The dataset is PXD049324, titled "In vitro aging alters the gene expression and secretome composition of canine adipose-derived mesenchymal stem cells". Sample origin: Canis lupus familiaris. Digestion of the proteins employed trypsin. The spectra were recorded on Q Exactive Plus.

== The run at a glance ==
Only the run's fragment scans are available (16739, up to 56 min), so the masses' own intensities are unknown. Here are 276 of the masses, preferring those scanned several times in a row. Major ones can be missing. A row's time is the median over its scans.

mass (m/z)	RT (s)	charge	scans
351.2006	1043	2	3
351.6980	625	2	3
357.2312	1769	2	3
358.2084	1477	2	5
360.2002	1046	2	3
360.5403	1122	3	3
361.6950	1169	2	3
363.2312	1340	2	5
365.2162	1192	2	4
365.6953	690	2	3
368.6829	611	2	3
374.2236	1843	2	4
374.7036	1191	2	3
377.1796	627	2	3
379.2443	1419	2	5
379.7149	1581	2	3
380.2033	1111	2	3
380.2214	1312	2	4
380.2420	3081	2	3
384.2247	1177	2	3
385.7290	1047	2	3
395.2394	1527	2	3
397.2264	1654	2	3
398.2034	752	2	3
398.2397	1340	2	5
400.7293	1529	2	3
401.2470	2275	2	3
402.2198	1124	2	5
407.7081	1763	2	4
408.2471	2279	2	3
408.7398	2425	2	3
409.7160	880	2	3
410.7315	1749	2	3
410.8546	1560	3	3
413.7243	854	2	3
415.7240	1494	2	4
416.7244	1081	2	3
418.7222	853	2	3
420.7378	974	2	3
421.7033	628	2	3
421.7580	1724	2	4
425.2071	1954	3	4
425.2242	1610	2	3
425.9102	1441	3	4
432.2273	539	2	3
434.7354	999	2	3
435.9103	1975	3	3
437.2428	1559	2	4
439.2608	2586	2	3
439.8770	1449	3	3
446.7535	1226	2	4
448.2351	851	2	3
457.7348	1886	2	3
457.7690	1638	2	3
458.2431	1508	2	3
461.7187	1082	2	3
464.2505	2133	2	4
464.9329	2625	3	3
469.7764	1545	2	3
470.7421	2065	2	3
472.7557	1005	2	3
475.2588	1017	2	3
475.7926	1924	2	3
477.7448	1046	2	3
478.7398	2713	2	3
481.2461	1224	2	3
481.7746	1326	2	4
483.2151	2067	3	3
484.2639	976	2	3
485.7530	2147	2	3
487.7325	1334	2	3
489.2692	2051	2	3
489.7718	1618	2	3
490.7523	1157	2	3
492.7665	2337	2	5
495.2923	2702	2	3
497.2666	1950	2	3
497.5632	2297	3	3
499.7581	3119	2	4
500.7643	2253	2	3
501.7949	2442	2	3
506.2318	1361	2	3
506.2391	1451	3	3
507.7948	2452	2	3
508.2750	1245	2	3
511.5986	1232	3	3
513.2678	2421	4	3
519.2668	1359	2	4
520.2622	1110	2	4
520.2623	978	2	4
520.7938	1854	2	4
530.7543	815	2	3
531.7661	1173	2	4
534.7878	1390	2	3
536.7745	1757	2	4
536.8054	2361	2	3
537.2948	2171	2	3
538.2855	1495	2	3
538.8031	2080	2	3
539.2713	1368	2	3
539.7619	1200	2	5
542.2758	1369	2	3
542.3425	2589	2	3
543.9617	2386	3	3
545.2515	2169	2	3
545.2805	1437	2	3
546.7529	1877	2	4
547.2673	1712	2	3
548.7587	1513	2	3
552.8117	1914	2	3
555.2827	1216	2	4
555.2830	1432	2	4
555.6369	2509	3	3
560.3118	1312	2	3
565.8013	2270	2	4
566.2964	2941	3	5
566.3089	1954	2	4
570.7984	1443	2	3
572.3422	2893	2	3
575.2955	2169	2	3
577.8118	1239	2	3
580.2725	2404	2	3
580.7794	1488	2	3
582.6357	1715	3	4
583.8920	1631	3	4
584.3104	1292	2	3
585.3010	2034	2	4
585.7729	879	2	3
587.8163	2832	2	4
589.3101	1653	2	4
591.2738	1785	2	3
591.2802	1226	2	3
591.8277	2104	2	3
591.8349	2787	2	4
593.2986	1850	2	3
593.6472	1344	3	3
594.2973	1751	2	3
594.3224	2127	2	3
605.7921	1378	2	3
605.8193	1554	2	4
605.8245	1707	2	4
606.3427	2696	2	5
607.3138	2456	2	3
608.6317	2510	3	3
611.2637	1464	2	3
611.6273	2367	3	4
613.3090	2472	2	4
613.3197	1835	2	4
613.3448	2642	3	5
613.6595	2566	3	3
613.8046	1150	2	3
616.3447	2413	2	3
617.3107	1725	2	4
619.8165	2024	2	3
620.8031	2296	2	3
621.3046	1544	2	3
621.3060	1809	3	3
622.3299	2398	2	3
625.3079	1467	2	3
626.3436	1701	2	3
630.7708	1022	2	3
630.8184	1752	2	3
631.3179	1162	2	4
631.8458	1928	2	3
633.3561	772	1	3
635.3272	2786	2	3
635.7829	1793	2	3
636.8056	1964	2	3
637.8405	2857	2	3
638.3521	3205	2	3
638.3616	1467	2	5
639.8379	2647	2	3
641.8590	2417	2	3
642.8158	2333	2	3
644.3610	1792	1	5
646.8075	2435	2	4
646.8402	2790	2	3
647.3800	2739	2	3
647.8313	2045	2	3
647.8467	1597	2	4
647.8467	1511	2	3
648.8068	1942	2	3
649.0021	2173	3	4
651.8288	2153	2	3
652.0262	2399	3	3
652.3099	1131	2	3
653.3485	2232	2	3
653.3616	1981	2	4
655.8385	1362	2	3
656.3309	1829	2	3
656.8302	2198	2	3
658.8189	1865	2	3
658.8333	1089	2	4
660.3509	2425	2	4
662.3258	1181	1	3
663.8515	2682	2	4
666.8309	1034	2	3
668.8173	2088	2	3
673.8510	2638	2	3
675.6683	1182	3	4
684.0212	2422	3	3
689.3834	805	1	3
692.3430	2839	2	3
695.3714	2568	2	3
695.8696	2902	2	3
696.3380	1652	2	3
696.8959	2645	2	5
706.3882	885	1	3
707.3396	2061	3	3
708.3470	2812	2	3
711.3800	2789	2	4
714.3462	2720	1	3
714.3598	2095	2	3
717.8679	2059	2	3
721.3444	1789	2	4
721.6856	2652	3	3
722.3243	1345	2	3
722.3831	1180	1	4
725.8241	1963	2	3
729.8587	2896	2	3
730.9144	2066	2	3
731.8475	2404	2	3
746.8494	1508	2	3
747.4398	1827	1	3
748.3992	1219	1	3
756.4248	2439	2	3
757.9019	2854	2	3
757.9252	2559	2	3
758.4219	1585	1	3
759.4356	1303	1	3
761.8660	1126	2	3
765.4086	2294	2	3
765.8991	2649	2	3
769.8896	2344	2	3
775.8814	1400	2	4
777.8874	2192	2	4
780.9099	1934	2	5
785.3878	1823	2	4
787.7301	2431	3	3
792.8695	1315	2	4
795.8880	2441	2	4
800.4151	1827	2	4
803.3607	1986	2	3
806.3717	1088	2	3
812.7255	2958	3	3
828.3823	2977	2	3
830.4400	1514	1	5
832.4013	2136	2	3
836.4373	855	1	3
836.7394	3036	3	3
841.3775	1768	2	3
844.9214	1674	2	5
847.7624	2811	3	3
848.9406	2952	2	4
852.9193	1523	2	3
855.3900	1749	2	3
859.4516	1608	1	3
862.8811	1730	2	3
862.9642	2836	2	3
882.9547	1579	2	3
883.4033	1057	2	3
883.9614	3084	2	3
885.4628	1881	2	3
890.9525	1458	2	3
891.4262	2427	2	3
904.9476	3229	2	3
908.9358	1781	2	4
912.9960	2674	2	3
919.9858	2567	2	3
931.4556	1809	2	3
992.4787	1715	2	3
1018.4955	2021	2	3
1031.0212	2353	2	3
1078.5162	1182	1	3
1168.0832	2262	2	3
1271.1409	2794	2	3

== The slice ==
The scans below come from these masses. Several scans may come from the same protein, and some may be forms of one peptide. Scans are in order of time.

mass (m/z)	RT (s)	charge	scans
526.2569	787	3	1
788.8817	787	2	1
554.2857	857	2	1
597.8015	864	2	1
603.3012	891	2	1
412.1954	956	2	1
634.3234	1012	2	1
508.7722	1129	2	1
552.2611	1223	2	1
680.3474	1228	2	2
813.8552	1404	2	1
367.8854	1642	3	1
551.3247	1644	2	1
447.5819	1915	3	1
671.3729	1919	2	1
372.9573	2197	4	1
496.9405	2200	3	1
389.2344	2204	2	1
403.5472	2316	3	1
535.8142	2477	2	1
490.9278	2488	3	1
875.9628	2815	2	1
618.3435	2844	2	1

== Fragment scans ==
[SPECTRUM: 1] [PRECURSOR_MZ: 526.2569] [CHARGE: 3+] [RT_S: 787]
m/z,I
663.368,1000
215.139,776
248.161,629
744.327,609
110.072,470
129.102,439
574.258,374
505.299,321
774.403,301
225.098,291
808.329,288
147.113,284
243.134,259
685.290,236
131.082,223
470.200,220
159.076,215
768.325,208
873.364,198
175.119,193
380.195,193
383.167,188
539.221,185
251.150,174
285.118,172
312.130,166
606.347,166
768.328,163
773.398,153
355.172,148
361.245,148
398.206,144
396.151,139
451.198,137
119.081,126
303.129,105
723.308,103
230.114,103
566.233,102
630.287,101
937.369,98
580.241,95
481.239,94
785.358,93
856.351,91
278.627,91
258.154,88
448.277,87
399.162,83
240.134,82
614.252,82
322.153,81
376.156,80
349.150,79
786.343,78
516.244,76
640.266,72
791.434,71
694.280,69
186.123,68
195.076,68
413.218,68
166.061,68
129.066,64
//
Putative peptide: ASSHSSQTQGTGSITK
Conf.: 99%
Protein: Prelamin-A/C (LMNA, A0A8C0TCD0)
Ion assignments:
663.368,y7
215.139,int IT
248.161,y2
110.072,immonium H
129.102,y1-H2O
505.299,y5
774.403,y8-NH3
225.098,int SH
147.113,y1
685.290,b7
131.082,a2
470.200,b5
159.076,b2
383.167,b4
539.221,b6-H2O
285.118,int SSQ-H2O
312.130,int SSH
606.347,y6
768.328,b8-H2O
355.172,a4
361.245,y3
303.129,int SSQ
230.114,int QT
448.277,y4
399.162,int SSHS
786.343,b8
791.434,y8
Probable co-eluting peptide: LENNEEM(ox)R (2+, m/z 525.73): y1 175.119, b2 243.134, y2 322.153, y3 451.198, y4 580.241, y5 694.280, y6 808.329, y7 937.369

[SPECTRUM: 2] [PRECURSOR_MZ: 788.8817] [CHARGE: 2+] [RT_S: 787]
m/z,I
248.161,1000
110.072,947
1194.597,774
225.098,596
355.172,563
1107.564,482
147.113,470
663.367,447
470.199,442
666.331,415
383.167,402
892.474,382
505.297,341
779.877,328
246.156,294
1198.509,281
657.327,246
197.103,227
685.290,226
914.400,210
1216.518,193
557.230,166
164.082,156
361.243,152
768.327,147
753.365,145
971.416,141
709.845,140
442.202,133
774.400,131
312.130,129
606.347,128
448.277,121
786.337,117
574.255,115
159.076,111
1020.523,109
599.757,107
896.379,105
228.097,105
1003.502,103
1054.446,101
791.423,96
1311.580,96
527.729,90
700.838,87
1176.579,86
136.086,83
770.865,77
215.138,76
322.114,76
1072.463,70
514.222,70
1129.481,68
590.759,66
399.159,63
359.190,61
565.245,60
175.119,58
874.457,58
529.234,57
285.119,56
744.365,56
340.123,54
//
Same neutral mass as scan 1, at another charge and at about the same time. Recurring here: that scan's y1, y2, y3, y4, y5, y6, y7 and y8.
Putative peptide: ASSHSSQTQGTGSITK
Conf.: 99%
Protein: Prelamin-A/C (LMNA, A0A8C0TCD0)
Ion assignments:
248.161,y2
110.072,immonium H
1194.597,y12
225.098,int SH
355.172,a4
1107.564,y11
147.113,y1
663.367,y7
470.199,b5
666.331,y13^2+
383.167,b4
892.474,y9
505.297,y5
779.877,precursor-H2O^2+
1198.509,b13-H2O
657.327,y13-H2O^2+
197.103,int SH-CO
685.290,b7
914.400,b9
1216.518,b13
557.230,b6
361.243,y3
768.327,b8-H2O
753.365,y15^2+
971.416,b10
709.845,y14^2+
442.202,a5
774.400,y8-NH3
312.130,int SSH
606.347,y6
448.277,y4
786.337,b8
159.076,b2
1020.523,y10
599.757,b13-H2O^2+
896.379,b9-H2O
228.097,b3-H2O
1003.502,y10-NH3
1054.446,b11-H2O
791.423,y8
527.729,b11-H2O^2+
700.838,y14-H2O^2+
1176.579,y12-H2O
215.138,int IT
1072.463,b11
1129.481,b12
399.159,int SSHS
359.190,int TGSI
565.245,b12^2+
874.457,y9-H2O
529.234,a6

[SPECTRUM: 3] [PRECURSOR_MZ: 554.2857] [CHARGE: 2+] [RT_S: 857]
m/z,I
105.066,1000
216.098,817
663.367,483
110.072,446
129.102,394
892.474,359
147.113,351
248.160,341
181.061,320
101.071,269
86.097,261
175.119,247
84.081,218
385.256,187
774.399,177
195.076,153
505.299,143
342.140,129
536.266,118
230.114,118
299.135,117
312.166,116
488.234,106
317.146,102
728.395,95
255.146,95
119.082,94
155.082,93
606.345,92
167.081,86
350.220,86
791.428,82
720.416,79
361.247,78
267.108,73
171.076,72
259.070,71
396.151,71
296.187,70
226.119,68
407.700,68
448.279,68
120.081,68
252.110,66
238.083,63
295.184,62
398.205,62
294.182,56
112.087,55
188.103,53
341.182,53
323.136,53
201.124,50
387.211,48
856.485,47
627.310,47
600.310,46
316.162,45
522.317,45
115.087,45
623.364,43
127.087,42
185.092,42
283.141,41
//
Compared with scan 2, this peptide measures about 469.19 Da lighter. The peaks in common include that scan's y2, y3, y4, y5, y6, y7, y8 and y9. Shifted by that mass: scan 2's b7 to 216.098 (b2 here), b8 to 317.146 (b3 here).
Putative peptide: SQTQGTGSITK
Conf.: 99%
Protein: Prelamin-A/C (LMNA, A0A8C0TCD0)
Ion assignments:
216.098,b2
663.367,y7
129.102,y1-H2O
892.474,y9
147.113,y1
248.160,y2
101.071,immonium Q
86.097,immonium L/I
84.081,immonium K-NH3
774.399,y8-NH3
505.299,y5
299.135,b3-H2O
317.146,b3
606.345,y6
791.428,y8
361.247,y3
448.279,y4
188.103,a2
387.211,y8-H2O^2+

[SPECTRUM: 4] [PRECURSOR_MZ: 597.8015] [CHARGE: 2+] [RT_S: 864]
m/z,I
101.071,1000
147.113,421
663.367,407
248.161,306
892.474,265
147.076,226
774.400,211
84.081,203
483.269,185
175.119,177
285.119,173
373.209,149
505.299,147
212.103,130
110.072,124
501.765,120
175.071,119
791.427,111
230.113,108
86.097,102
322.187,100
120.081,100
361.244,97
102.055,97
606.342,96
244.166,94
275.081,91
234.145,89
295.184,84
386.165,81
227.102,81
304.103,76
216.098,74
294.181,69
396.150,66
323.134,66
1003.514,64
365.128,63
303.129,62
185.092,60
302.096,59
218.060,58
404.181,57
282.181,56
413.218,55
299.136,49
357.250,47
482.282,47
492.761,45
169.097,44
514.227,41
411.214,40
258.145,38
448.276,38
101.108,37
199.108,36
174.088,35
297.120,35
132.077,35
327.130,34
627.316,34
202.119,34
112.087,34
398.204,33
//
Relative to scan 3, this peptide measures about 87.03 Da heavier. The peaks in common include that scan's y2, y3, y4, y5, y6, y7, y8 and y9. Moved by the same mass: scan 3's b2 to 303.129 (b3 here), b3 to 404.181 (b4 here).
Putative peptide: SSQTQGTGSITK
Conf.: 99%
Protein: Prelamin-A/C (LMNA, A0A8C0TCD0)
Ion assignments:
101.071,immonium Q
147.113,y1
663.367,y7
248.161,y2
892.474,y9
147.076,a2
774.400,y8-NH3
84.081,immonium K-NH3
285.119,b3-H2O
505.299,y5
212.103,int QT-H2O
501.765,y10-H2O^2+
175.071,b2
791.427,y8
230.113,int QT
86.097,immonium L/I
361.244,y3
606.342,y6
386.165,b4-H2O
216.098,int SQ
1003.514,y10-NH3
303.129,b3
404.181,b4
514.227,b5-H2O
258.145,int GSI
448.276,y4
101.108,immonium K
202.119,int QT-CO

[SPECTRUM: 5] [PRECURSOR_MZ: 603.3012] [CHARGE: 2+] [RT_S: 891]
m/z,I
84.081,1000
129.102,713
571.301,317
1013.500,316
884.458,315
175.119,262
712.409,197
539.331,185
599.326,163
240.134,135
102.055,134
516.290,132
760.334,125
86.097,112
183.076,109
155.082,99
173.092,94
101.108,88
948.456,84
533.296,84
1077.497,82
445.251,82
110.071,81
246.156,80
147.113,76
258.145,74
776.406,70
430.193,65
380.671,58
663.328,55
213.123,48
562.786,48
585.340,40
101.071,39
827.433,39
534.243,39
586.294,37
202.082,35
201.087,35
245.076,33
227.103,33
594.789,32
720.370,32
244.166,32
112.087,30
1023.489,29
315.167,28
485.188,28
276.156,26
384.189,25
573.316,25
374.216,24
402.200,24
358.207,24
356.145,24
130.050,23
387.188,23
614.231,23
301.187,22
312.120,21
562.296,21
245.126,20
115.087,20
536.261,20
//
Putative peptide: KEGDLM(ox)AAQAR
Conf.: 99%
Protein: Prelamin-A/C (LMNA, A0A8C0TCD0)
Ion assignments:
84.081,immonium K-NH3
571.301,precursor-CH4SO^2+
1013.500,y10-CH4SO
884.458,y9-CH4SO
175.119,y1
712.409,y7-CH4SO
599.326,y6-CH4SO
240.134,b2-H2O
102.055,immonium E
516.290,y5
86.097,immonium L/I
101.108,a1
948.456,y9
1077.497,y10
445.251,y4
246.156,y2
258.145,b2
776.406,y7
430.193,b4
663.328,y6
101.071,immonium Q
827.433,y8-CH4SO
594.789,precursor-NH3^2+
112.087,immonium R-NH3
315.167,b3
374.216,y3
402.200,a4

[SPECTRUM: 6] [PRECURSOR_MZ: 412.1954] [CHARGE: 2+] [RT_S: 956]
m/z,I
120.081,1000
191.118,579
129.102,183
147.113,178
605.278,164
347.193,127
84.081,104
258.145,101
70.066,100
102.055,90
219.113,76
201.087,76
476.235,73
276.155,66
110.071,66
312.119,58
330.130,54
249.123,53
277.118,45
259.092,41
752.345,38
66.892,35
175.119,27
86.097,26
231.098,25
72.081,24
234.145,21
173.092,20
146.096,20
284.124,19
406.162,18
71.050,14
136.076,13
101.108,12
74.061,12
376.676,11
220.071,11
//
Putative peptide: AFEEAEK
Conf.: 99%
Protein: Transitional endoplasmic reticulum ATPase (VCP, A0A8C0NHS9)
Ion assignments:
120.081,immonium F
191.118,a2
129.102,y1-H2O
147.113,y1
605.278,y5
347.193,y3
84.081,immonium K-NH3
258.145,y2-H2O
102.055,immonium E
219.113,b2
201.087,int EA
476.235,y4
276.155,y2
312.119,int EEA-H2O
330.130,int EEA
249.123,int FE-CO
277.118,int FE
259.092,int EE
752.345,y6
231.098,int EE-CO
173.092,int EA-CO
406.162,int FEE
101.108,immonium K
376.676,y6^2+

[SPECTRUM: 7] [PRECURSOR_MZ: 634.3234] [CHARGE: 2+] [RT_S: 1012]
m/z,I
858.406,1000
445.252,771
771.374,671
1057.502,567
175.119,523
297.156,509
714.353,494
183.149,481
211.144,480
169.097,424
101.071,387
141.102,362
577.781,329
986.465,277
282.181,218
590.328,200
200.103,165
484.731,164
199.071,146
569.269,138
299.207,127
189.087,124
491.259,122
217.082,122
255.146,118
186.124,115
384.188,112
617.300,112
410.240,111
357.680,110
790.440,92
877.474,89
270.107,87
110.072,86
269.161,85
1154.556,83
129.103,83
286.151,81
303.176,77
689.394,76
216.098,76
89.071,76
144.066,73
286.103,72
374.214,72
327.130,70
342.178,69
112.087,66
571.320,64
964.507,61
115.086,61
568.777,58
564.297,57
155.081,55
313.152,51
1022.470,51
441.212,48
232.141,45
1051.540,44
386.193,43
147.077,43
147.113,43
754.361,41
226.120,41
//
Putative peptide: LPAQSGPGDAAQR
Conf.: 99%
Protein: Deoxyribonuclease-2-alpha (DNASE2, A0A8C0TKS7)
Ion assignments:
858.406,y9
445.252,y4
771.374,y8
1057.502,y11
175.119,y1
297.156,int PAQ
714.353,y7
183.149,a2
211.144,b2
169.097,int PA
101.071,immonium Q
141.102,int PA-CO
577.781,y12^2+
986.465,y10
282.181,b3
200.103,int AQ
484.731,y10-H2O^2+
569.269,y12-NH3^2+
384.188,int PAQS
617.300,y6
410.240,b4
357.680,y7^2+
270.107,int PGD
1154.556,y12
286.151,y2-NH3
303.176,y2
216.098,int QS
374.214,y3
327.130,int GPGD
112.087,immonium R-NH3
568.777,y12-H2O^2+
155.081,int GP
441.212,int PAQSG
386.193,y8^2+

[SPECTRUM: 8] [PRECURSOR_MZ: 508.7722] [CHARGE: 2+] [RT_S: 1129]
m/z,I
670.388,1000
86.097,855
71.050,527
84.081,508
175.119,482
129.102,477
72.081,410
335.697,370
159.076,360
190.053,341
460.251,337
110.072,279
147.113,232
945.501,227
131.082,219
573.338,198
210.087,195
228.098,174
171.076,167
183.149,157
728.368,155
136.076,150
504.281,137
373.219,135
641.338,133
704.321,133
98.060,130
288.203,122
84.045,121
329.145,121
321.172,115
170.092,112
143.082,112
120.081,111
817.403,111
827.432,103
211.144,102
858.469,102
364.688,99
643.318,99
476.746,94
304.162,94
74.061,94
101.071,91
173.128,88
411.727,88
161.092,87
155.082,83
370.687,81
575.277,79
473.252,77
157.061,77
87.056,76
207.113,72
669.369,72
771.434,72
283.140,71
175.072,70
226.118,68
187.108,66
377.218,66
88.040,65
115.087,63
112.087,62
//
Putative peptide: ASSTPLSPTR
Conf.: 99%
Protein: Prelamin-A/C (LMNA, A0A8C0TCD0)
Ion assignments:
670.388,y6
86.097,immonium L/I
175.119,y1
335.697,y6^2+
159.076,b2
460.251,y4
945.501,y9
131.082,a2
573.338,y5
228.098,b3-H2O
183.149,int PL-CO
373.219,y3
329.145,b4-H2O
211.144,int PL
858.469,y8
74.061,immonium T
473.252,y9^2+
157.061,int SS-H2O
771.434,y7
175.072,int SS
377.218,y7-H2O^2+
112.087,immonium R-NH3

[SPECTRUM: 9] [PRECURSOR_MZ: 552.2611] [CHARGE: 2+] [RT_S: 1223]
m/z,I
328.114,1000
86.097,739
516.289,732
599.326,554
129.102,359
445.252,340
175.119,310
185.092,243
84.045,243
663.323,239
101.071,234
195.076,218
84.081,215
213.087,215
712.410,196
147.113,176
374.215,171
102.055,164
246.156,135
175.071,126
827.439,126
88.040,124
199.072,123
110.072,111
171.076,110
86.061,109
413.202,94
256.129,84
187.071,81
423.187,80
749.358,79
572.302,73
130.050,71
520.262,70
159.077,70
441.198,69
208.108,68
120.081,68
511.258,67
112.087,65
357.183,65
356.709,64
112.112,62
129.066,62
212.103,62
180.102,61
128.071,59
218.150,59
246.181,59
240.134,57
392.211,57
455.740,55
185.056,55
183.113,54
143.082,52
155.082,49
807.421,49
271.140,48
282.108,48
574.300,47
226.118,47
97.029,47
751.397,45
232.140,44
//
Relative to scan 5, this peptide measures about 102.08 Da lighter. The peaks in common include that scan's y1, y2, y3, y4, y5 and y6. Shifted by that mass: that scan's b3 to 213.087 (b2 here), b4 to 328.114 (b3 here).
Putative peptide: (+26)-EGDLM(ox)AAQAR
Conf.: 85%
Protein: Prelamin-A/C (LMNA, A0A8C0TCD0)
Ion assignments:
328.114,b3
86.097,immonium L/I
516.289,y5
599.326,y6-CH4SO
445.252,y4
175.119,y1
185.092,a2
84.045,immonium E-H2O
663.323,y6
101.071,immonium Q
195.076,b2-H2O
213.087,b2
712.410,y7-CH4SO
374.215,y3
102.055,immonium E
246.156,y2
827.439,y8-CH4SO
88.040,immonium D
413.202,a4
423.187,b4-H2O
520.262,precursor-CH4SO^2+
441.198,b4
112.087,immonium R-NH3
128.071,a1
143.082,int AA
271.140,int AAQ

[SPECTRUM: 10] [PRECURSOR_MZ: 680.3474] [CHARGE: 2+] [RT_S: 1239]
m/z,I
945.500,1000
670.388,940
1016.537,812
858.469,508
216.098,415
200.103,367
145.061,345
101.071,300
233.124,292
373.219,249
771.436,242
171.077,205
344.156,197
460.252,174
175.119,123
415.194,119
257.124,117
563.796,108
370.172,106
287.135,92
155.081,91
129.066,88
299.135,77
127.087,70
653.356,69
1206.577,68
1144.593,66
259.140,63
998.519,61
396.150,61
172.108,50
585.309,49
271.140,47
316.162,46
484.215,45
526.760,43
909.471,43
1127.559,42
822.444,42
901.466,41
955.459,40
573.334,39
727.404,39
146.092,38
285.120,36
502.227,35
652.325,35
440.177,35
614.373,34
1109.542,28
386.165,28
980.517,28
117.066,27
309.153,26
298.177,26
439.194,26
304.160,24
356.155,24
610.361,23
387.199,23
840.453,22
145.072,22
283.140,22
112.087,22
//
Against scan 8, the neutral mass is about 343.15 Da heavier. The peaks in common include that scan's y1, y3, y4, y5, y6, y7, y8 and y9. Moved by the same mass: scan 8's b2 to 502.227 (b6 here).
Putative peptide: SGAQASSTPLSPTR
Conf.: 99%
Protein: Prelamin-A/C (LMNA, A0A8C0TCD0)
Ion assignments:
945.500,y9
670.388,y6
1016.537,y10
858.469,y8
216.098,b3
200.103,int AQ
145.061,b2
101.071,immonium Q
373.219,y3
771.436,y7
344.156,b4
460.252,y4
175.119,y1
415.194,b5
257.124,int GAQ
563.796,y11-H2O^2+
287.135,int QAS
129.066,int GA
653.356,y6-NH3
1144.593,y11
259.140,y2-NH3
998.519,y10-H2O
172.108,int AQ-CO
271.140,int AQA
316.162,a4
484.215,b6-H2O
1127.559,y11-NH3
573.334,y5
502.227,b6
117.066,a2
298.177,int PLS
387.199,a5
840.453,y8-H2O
112.087,immonium R-NH3

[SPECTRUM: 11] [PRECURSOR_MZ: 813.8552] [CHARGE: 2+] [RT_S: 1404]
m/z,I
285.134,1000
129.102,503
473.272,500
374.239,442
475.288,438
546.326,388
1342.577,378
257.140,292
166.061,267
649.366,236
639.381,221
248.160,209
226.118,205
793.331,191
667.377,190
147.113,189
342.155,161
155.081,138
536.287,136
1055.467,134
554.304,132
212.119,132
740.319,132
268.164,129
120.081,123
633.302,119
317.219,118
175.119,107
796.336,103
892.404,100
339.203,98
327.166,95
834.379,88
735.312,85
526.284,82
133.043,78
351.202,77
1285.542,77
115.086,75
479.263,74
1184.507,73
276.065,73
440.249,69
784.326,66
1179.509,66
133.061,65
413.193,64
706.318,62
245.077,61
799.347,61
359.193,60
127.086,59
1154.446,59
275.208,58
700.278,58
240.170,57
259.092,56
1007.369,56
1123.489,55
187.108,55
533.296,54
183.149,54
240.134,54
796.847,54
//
Putative peptide: FHGTEYVC(cam)C(cam)PQTK
Conf.: 99%
Protein: Amyloid beta precursor like protein 2 (APLP2, A0A8C0M5I6)
Ion assignments:
285.134,b2
129.102,y1-H2O
473.272,y4
1342.577,y11
257.140,a2
248.160,y2
226.118,int PQ
793.331,y6
147.113,y1
342.155,b3
1055.467,y8
740.319,y12^2+
120.081,immonium F
633.302,y5
892.404,y7
327.166,int PQT
834.379,b7
735.312,b6
133.043,immonium C(cam)
1285.542,y10
1184.507,y9
359.193,y3-NH3
1154.446,b9

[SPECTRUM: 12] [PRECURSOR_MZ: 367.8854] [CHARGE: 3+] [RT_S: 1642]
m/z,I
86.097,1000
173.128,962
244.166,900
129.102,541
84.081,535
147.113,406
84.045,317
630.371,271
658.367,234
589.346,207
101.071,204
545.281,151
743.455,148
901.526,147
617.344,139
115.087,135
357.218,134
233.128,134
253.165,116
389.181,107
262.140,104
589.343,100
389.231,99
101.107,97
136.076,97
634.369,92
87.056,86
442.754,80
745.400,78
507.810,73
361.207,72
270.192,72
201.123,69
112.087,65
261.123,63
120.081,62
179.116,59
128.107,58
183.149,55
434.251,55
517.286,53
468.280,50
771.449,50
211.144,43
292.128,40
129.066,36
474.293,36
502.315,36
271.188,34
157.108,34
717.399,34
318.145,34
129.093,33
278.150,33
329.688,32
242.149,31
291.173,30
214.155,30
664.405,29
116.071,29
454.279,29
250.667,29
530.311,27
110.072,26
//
Putative peptide: SLRPYQLPK
Conf.: 99%
Protein: Tripeptidyl-peptidase 1 (TPP1, Q9XSB8)
Ion assignments:
86.097,immonium L/I
173.128,a2
244.166,y2
129.102,y1-H2O
84.081,immonium K-NH3
147.113,y1
84.045,immonium Q-NH3
589.346,a5
101.071,immonium Q
545.281,int RPYQ
901.526,y7
617.344,b5
233.128,int PY-CO
389.181,int PYQ
101.107,immonium K
136.076,immonium Y
442.754,y7-NH3^2+
745.400,b6
507.810,y8^2+
270.192,int LR
201.123,b2
112.087,immonium R-NH3
261.123,int PY
179.116,b3^2+
183.149,int LP-CO
468.280,y4-NH3
211.144,int LP
292.128,int YQ
717.399,a6
242.149,int QL
214.155,int QL-CO
454.279,b4
530.311,int LRPY

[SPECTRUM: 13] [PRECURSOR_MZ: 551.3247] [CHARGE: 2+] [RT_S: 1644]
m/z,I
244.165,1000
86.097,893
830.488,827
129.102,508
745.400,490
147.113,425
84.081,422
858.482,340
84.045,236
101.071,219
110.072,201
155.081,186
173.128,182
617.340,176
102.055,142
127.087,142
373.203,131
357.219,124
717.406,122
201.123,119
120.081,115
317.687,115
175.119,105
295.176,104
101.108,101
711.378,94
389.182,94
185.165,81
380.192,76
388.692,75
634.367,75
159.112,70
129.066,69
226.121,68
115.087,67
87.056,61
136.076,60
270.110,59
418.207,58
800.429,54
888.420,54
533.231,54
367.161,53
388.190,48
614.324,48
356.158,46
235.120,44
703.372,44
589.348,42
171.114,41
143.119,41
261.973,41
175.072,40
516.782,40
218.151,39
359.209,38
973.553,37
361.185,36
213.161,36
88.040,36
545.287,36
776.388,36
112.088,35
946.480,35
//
Same neutral mass as scan 12, at another charge and at about the same time. Recurring here: that scan's b2, b5, b6, y1 and y2.
Putative peptide: SLRPYQLPK
Conf.: 99%
Protein: Tripeptidyl-peptidase 1 (TPP1, Q9XSB8)
Ion assignments:
244.165,y2
86.097,immonium L/I
830.488,a7
129.102,y1-H2O
745.400,b6
147.113,y1
84.081,immonium K-NH3
858.482,b7
84.045,immonium Q-NH3
101.071,immonium Q
173.128,a2
617.340,b5
373.203,b6^2+
717.406,a6
201.123,b2
101.108,immonium K
389.182,int PYQ
136.076,immonium Y
589.348,a5
545.287,int RPYQ
112.088,immonium R-NH3

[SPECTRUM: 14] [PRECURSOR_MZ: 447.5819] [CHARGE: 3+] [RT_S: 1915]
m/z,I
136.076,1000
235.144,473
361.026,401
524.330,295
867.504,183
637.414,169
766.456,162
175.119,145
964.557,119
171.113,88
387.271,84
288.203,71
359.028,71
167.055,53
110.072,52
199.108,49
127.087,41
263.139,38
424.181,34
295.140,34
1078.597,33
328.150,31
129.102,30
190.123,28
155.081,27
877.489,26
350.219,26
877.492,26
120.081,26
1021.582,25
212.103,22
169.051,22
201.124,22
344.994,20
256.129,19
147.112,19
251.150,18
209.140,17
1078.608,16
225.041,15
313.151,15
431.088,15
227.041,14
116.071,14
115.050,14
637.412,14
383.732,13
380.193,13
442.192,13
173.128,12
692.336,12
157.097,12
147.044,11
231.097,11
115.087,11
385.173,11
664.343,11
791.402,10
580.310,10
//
Putative peptide: YVGGPTEIHVIR
Conf.: 99%
Protein: Tripeptidyl-peptidase 1 (TPP1, Q9XSB8)
Ion assignments:
136.076,immonium Y
235.144,a2
524.330,y4
867.504,y7
637.414,y5
766.456,y6
175.119,y1
964.557,y8
171.113,int PT-CO
387.271,y3
288.203,y2
110.072,immonium H
199.108,int PT
127.087,int GP-CO
263.139,b2
1078.597,y10
328.150,int PTE
129.102,int VG-CO
155.081,int GP
350.219,int IHV
1021.582,y9
212.103,int GGP
256.129,int GPT
251.150,int IH
313.151,int GGPT
115.050,int GG
383.732,y6^2+
380.193,int EIH
157.097,int VG
231.097,int TE
385.173,int GPTE

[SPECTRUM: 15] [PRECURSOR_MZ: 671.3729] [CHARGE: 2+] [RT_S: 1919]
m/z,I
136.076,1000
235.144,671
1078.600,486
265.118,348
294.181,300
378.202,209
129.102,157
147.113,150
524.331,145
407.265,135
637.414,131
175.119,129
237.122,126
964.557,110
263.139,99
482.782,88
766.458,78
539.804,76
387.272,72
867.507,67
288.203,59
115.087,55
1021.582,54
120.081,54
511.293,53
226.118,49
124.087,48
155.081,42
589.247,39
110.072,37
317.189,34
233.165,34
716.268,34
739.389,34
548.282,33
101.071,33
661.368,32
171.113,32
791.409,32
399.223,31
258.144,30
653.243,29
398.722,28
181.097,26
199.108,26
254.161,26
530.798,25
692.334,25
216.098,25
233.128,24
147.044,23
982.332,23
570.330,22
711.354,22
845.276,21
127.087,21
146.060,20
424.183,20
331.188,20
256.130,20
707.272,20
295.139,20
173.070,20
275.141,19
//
Putative peptide: YVGGPTEIHVIR with an M+1 precursor
Conf.: 99%
Protein: Tripeptidyl-peptidase 1 (TPP1, Q9XSB8)
Ion assignments:
136.076,immonium Y
235.144,a2
1078.600,y10
524.331,y4
637.414,y5
175.119,y1
964.557,y8
263.139,b2
482.782,y8^2+
766.458,y6
539.804,y10^2+
387.272,y3
867.507,y7
288.203,y2
1021.582,y9
511.293,y9^2+
155.081,int GP
110.072,immonium H
171.113,int PT-CO
181.097,int PT-H2O
199.108,int PT
530.798,y10-H2O^2+
127.087,int GP-CO
256.130,int GPT

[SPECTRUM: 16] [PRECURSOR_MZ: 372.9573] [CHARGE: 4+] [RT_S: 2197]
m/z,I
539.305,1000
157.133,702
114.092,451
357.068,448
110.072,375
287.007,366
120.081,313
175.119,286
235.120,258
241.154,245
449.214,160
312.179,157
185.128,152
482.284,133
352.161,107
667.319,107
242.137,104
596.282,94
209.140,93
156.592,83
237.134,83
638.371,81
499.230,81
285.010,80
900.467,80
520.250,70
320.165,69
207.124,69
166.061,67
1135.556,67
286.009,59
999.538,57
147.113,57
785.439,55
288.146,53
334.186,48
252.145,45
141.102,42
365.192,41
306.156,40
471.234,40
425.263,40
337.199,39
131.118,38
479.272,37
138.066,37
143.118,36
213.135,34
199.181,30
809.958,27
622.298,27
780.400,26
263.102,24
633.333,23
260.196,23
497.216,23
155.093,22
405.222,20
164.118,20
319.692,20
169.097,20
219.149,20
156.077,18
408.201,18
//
Putative peptide: ALAPHVDFVGGLHR
Conf.: 99%
Protein: Tripeptidyl-peptidase 1 (TPP1, Q9XSB8)
Ion assignments:
539.305,y5
157.133,a2
110.072,immonium H
120.081,immonium F
175.119,y1
235.120,int PH
449.214,int PHVD
312.179,y2
185.128,b2
482.284,y4
352.161,int HVD
596.282,int PHVDF
209.140,int HV-CO
156.592,y2^2+
237.134,int HV
638.371,y6
499.230,int HVDF
900.467,y8
207.124,int PH-CO
999.538,y9
785.439,y7
334.186,int PHV
141.102,int AP-CO
365.192,int GGLH
306.156,int APH
425.263,y3
213.135,y3^2+
263.102,int DF
405.222,int APHV
319.692,y6^2+
169.097,int AP

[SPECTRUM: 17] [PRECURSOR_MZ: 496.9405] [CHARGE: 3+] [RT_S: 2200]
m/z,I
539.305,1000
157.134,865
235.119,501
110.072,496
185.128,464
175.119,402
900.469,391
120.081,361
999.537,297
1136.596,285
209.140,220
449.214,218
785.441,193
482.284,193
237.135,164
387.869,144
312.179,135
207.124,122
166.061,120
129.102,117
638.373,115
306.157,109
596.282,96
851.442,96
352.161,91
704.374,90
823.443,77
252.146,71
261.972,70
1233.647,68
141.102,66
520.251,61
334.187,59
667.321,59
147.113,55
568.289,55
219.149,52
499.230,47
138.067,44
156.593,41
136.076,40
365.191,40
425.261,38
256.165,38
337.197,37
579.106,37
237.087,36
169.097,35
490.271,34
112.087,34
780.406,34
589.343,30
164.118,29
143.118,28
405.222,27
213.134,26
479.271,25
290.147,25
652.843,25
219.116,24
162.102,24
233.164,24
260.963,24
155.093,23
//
Same neutral mass as scan 16, in a different charge state and at about the same time. Recurring here: that scan's y3, y3^2+, y4, y5, y6, y7, y8 and y9.
Putative peptide: ALAPHVDFVGGLHR
Conf.: 99%
Protein: Tripeptidyl-peptidase 1 (TPP1, Q9XSB8)
Ion assignments:
539.305,y5
157.134,a2
235.119,int PH
110.072,immonium H
185.128,b2
175.119,y1
900.469,y8
120.081,immonium F
999.537,y9
1136.596,y10
209.140,int HV-CO
449.214,int PHVD
785.441,y7
482.284,y4
237.135,int HV
312.179,y2
207.124,int PH-CO
638.373,y6
306.157,int APH
596.282,int PHVDF
851.442,b8
352.161,int HVD
704.374,b7
823.443,a8
1233.647,y11
141.102,int AP-CO
334.187,int PHV
499.230,int HVDF
156.593,y2^2+
365.191,int GGLH
425.261,y3
256.165,b3
169.097,int AP
112.087,immonium R-NH3
589.343,b6
405.222,int APHV
213.134,y3^2+
652.843,y12^2+

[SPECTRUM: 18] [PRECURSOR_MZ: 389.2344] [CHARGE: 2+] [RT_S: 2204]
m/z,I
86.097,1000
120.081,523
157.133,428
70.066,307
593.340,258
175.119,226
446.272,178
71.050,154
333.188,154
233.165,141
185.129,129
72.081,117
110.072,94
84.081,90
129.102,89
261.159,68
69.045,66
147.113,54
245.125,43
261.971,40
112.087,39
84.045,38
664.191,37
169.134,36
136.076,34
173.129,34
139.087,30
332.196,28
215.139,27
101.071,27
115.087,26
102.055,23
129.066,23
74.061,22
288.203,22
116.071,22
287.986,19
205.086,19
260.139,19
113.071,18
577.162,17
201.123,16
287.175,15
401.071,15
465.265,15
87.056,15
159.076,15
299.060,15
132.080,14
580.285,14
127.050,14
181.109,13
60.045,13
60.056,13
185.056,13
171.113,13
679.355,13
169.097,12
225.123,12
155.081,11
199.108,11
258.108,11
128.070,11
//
Putative peptide: unidentified

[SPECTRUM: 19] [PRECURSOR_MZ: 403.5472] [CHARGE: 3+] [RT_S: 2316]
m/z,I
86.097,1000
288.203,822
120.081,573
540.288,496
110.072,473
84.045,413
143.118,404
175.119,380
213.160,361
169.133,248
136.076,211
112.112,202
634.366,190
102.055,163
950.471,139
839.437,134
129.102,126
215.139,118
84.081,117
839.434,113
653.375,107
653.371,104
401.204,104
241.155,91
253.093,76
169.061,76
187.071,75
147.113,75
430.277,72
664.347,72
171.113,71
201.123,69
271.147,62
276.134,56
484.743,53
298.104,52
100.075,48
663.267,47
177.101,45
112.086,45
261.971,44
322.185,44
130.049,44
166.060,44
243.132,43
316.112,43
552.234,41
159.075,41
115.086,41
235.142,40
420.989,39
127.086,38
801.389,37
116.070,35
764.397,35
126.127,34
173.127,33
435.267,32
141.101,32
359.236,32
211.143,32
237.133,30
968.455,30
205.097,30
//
Putative peptide: (+26)-TLEGELHDLR
Conf.: 65%
Protein: Prelamin-A/C (LMNA, A0A8C0TCD0), if the peptide is right
Ion assignments:
86.097,immonium L/I
288.203,y2
540.288,y4
110.072,immonium H
84.045,immonium E-H2O
175.119,y1
213.160,a2
102.055,immonium E
950.471,y8-H2O
839.437,y7
215.139,int LE-CO
653.375,y5
241.155,b2
253.093,int HD
169.061,int EG-H2O
187.071,int EG
484.743,y8^2+
298.104,int EGE-H2O
100.075,a1
112.086,immonium R-NH3
243.132,int LE
316.112,int EGE
159.075,int EG-CO

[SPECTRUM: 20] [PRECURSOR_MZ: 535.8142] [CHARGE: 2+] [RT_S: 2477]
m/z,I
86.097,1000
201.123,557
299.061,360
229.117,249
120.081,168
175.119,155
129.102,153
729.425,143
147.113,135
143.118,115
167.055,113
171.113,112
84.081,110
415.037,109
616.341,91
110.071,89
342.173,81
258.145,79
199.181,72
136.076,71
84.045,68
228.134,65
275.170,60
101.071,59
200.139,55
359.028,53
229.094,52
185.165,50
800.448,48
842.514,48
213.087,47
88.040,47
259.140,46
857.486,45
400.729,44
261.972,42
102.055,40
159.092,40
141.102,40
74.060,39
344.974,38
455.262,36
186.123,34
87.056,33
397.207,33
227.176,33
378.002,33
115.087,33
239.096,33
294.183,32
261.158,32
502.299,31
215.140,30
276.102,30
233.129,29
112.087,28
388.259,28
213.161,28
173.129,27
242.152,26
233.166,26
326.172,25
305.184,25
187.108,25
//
Putative peptide: DLILNNLQK
Conf.: 99%
Protein: CAP-Gly domain containing linker protein 1 (CLIP1, A0A8C0PT17)
Ion assignments:
86.097,immonium L/I
201.123,a2
229.117,b2
129.102,y1-H2O
729.425,y6
147.113,y1
84.081,immonium K-NH3
616.341,y5
258.145,y2-NH3
199.181,int LI-CO
84.045,immonium Q-NH3
228.134,int LN
275.170,y2
101.071,immonium Q
200.139,int LN-CO
229.094,int NN
842.514,y7
88.040,a1
455.262,int ILNN
87.056,immonium N
227.176,int LI
502.299,y4
388.259,y3
242.152,int LQ

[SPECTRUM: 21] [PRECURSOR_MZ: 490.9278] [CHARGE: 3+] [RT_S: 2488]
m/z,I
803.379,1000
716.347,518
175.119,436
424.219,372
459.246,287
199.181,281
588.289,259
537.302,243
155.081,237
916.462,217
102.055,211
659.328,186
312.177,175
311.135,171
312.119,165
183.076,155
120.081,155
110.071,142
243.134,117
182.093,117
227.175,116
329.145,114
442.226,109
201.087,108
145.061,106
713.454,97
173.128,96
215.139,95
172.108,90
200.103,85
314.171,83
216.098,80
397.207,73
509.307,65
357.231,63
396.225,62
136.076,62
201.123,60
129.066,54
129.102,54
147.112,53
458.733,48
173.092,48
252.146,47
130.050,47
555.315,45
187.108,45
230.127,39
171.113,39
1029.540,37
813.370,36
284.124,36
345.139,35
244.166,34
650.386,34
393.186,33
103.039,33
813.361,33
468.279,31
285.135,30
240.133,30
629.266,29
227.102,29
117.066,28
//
Putative peptide: QAELLLSGAEFHR
Conf.: 99%
Protein: Tripeptidyl-peptidase 1 (TPP1, Q9XSB8)
Ion assignments:
803.379,y7
716.347,y6
175.119,y1
424.219,b4-H2O
459.246,y3
199.181,int LL-CO
588.289,y4
537.302,b5-H2O
916.462,y8
102.055,immonium E
659.328,y5
312.177,y2
311.135,b3-H2O
312.119,b3-NH3
183.076,b2-NH3
120.081,immonium F
110.071,immonium H
243.134,int EL
182.093,b2-H2O
227.175,int LL
329.145,b3
442.226,b4
201.087,int AE
145.061,int SG
173.128,int LS-CO
215.139,int EL-CO
172.108,a2
200.103,b2
314.171,int AEL
216.098,int SGA
201.123,int LS
129.066,int GA
458.733,y8^2+
173.092,int AE-CO
555.315,b5
230.127,y3^2+
1029.540,y9
345.139,int SGAE
650.386,b6-H2O
393.186,y7-H2O^2+
285.135,int FH
117.066,int SG-CO

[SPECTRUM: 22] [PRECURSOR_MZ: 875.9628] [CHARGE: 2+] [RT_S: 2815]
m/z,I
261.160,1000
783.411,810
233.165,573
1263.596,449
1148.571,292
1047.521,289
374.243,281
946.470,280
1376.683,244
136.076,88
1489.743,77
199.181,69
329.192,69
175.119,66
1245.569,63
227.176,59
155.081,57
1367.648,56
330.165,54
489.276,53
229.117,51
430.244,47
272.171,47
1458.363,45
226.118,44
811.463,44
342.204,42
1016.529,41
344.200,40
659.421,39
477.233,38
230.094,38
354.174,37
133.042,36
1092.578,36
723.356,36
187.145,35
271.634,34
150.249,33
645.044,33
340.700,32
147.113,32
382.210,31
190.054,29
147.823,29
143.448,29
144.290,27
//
Putative peptide: IFIIDTTYPQQTGPR with an M+1 precursor
Conf.: 99%
Protein: Fibroblast activation protein alpha (FAP, A0A8C0NKP1)
Ion assignments:
261.160,b2
783.411,y7
233.165,a2
1263.596,y11
1148.571,y10
1047.521,y9
374.243,b3
946.470,y8
1376.683,y12
136.076,immonium Y
199.181,int II-CO
329.192,y3
175.119,y1
1245.569,y11-H2O
227.176,int II
155.081,int GP
330.165,int IDT
229.117,int ID
430.244,y4
272.171,y2
226.118,int PQ
342.204,int IID
354.174,int PQQ

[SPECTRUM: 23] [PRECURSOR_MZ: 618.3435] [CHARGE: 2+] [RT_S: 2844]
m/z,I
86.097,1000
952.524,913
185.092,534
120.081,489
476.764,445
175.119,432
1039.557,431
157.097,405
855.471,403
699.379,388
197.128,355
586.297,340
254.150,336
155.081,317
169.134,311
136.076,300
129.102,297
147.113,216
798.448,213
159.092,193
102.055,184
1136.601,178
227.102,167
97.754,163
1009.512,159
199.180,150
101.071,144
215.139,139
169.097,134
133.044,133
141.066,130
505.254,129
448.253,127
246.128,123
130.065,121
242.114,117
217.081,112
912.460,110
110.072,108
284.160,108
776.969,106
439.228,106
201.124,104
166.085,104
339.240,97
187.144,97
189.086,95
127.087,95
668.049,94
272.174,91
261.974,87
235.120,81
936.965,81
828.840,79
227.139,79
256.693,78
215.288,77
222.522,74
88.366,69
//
Putative peptide: VPSPGVLFTYR
Conf.: 99%
Protein: Plexin-B2 (PLXNB2, A0A8C0SRY6)
Ion assignments:
86.097,immonium L/I
952.524,y8
185.092,int PS
120.081,immonium F
476.764,y8^2+
175.119,y1
1039.557,y9
157.097,int GV
855.471,y7
699.379,y5
197.128,b2
586.297,y4
254.150,int PGV
155.081,int PG
169.134,a2
136.076,immonium Y
129.102,int GV-CO
798.448,y6
1136.601,y10
242.114,int SPG
284.160,b3
439.228,y3
127.087,int PG-CO

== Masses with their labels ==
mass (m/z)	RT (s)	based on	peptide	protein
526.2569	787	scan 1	ASSHSSQTQGTGSITK	LMNA
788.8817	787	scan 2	ASSHSSQTQGTGSITK	LMNA
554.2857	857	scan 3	SQTQGTGSITK	LMNA
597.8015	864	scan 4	SSQTQGTGSITK	LMNA
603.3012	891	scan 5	KEGDLM(ox)AAQAR	LMNA
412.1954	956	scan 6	AFEEAEK	VCP
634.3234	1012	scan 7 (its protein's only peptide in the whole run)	LPAQSGPGDAAQR	DNASE2 (rests on one peptide)
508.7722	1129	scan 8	ASSTPLSPTR	LMNA
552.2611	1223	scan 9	(+26)-EGDLM(ox)AAQAR	LMNA
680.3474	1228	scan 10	SGAQASSTPLSPTR	LMNA
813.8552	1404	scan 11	FHGTEYVC(cam)C(cam)PQTK	APLP2
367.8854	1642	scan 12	SLRPYQLPK	TPP1
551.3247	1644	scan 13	SLRPYQLPK	TPP1
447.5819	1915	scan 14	YVGGPTEIHVIR	TPP1
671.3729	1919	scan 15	YVGGPTEIHVIR with an M+1 precursor	TPP1
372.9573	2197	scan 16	ALAPHVDFVGGLHR	TPP1
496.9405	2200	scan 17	ALAPHVDFVGGLHR	TPP1
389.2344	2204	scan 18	unlabelled	-
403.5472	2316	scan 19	(+26)-TLEGELHDLR (uncertain)	LMNA, if the peptide is right
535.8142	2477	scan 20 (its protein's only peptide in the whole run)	DLILNNLQK	CLIP1 (rests on one peptide)
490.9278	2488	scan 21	QAELLLSGAEFHR	TPP1
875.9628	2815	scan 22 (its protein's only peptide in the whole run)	IFIIDTTYPQQTGPR with an M+1 precursor	FAP (rests on one peptide)
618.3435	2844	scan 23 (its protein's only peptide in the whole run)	VPSPGVLFTYR	PLXNB2 (rests on one peptide)

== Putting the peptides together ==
- Scans 1, 2, 3, 4, 5, 8, 9 and 10: 7 peptides of Prelamin-A/C (LMNA, A0A8C0TCD0). These scans cover residues 12-25, 123-133 and 402-417 of its 665 residues. Scan 19 may belong here too.
- Scans 12, 13, 14, 15, 16, 17 and 21: 4 peptides of Tripeptidyl-peptidase 1 (TPP1, Q9XSB8). These scans cover residues 128-175 of its 563 residues.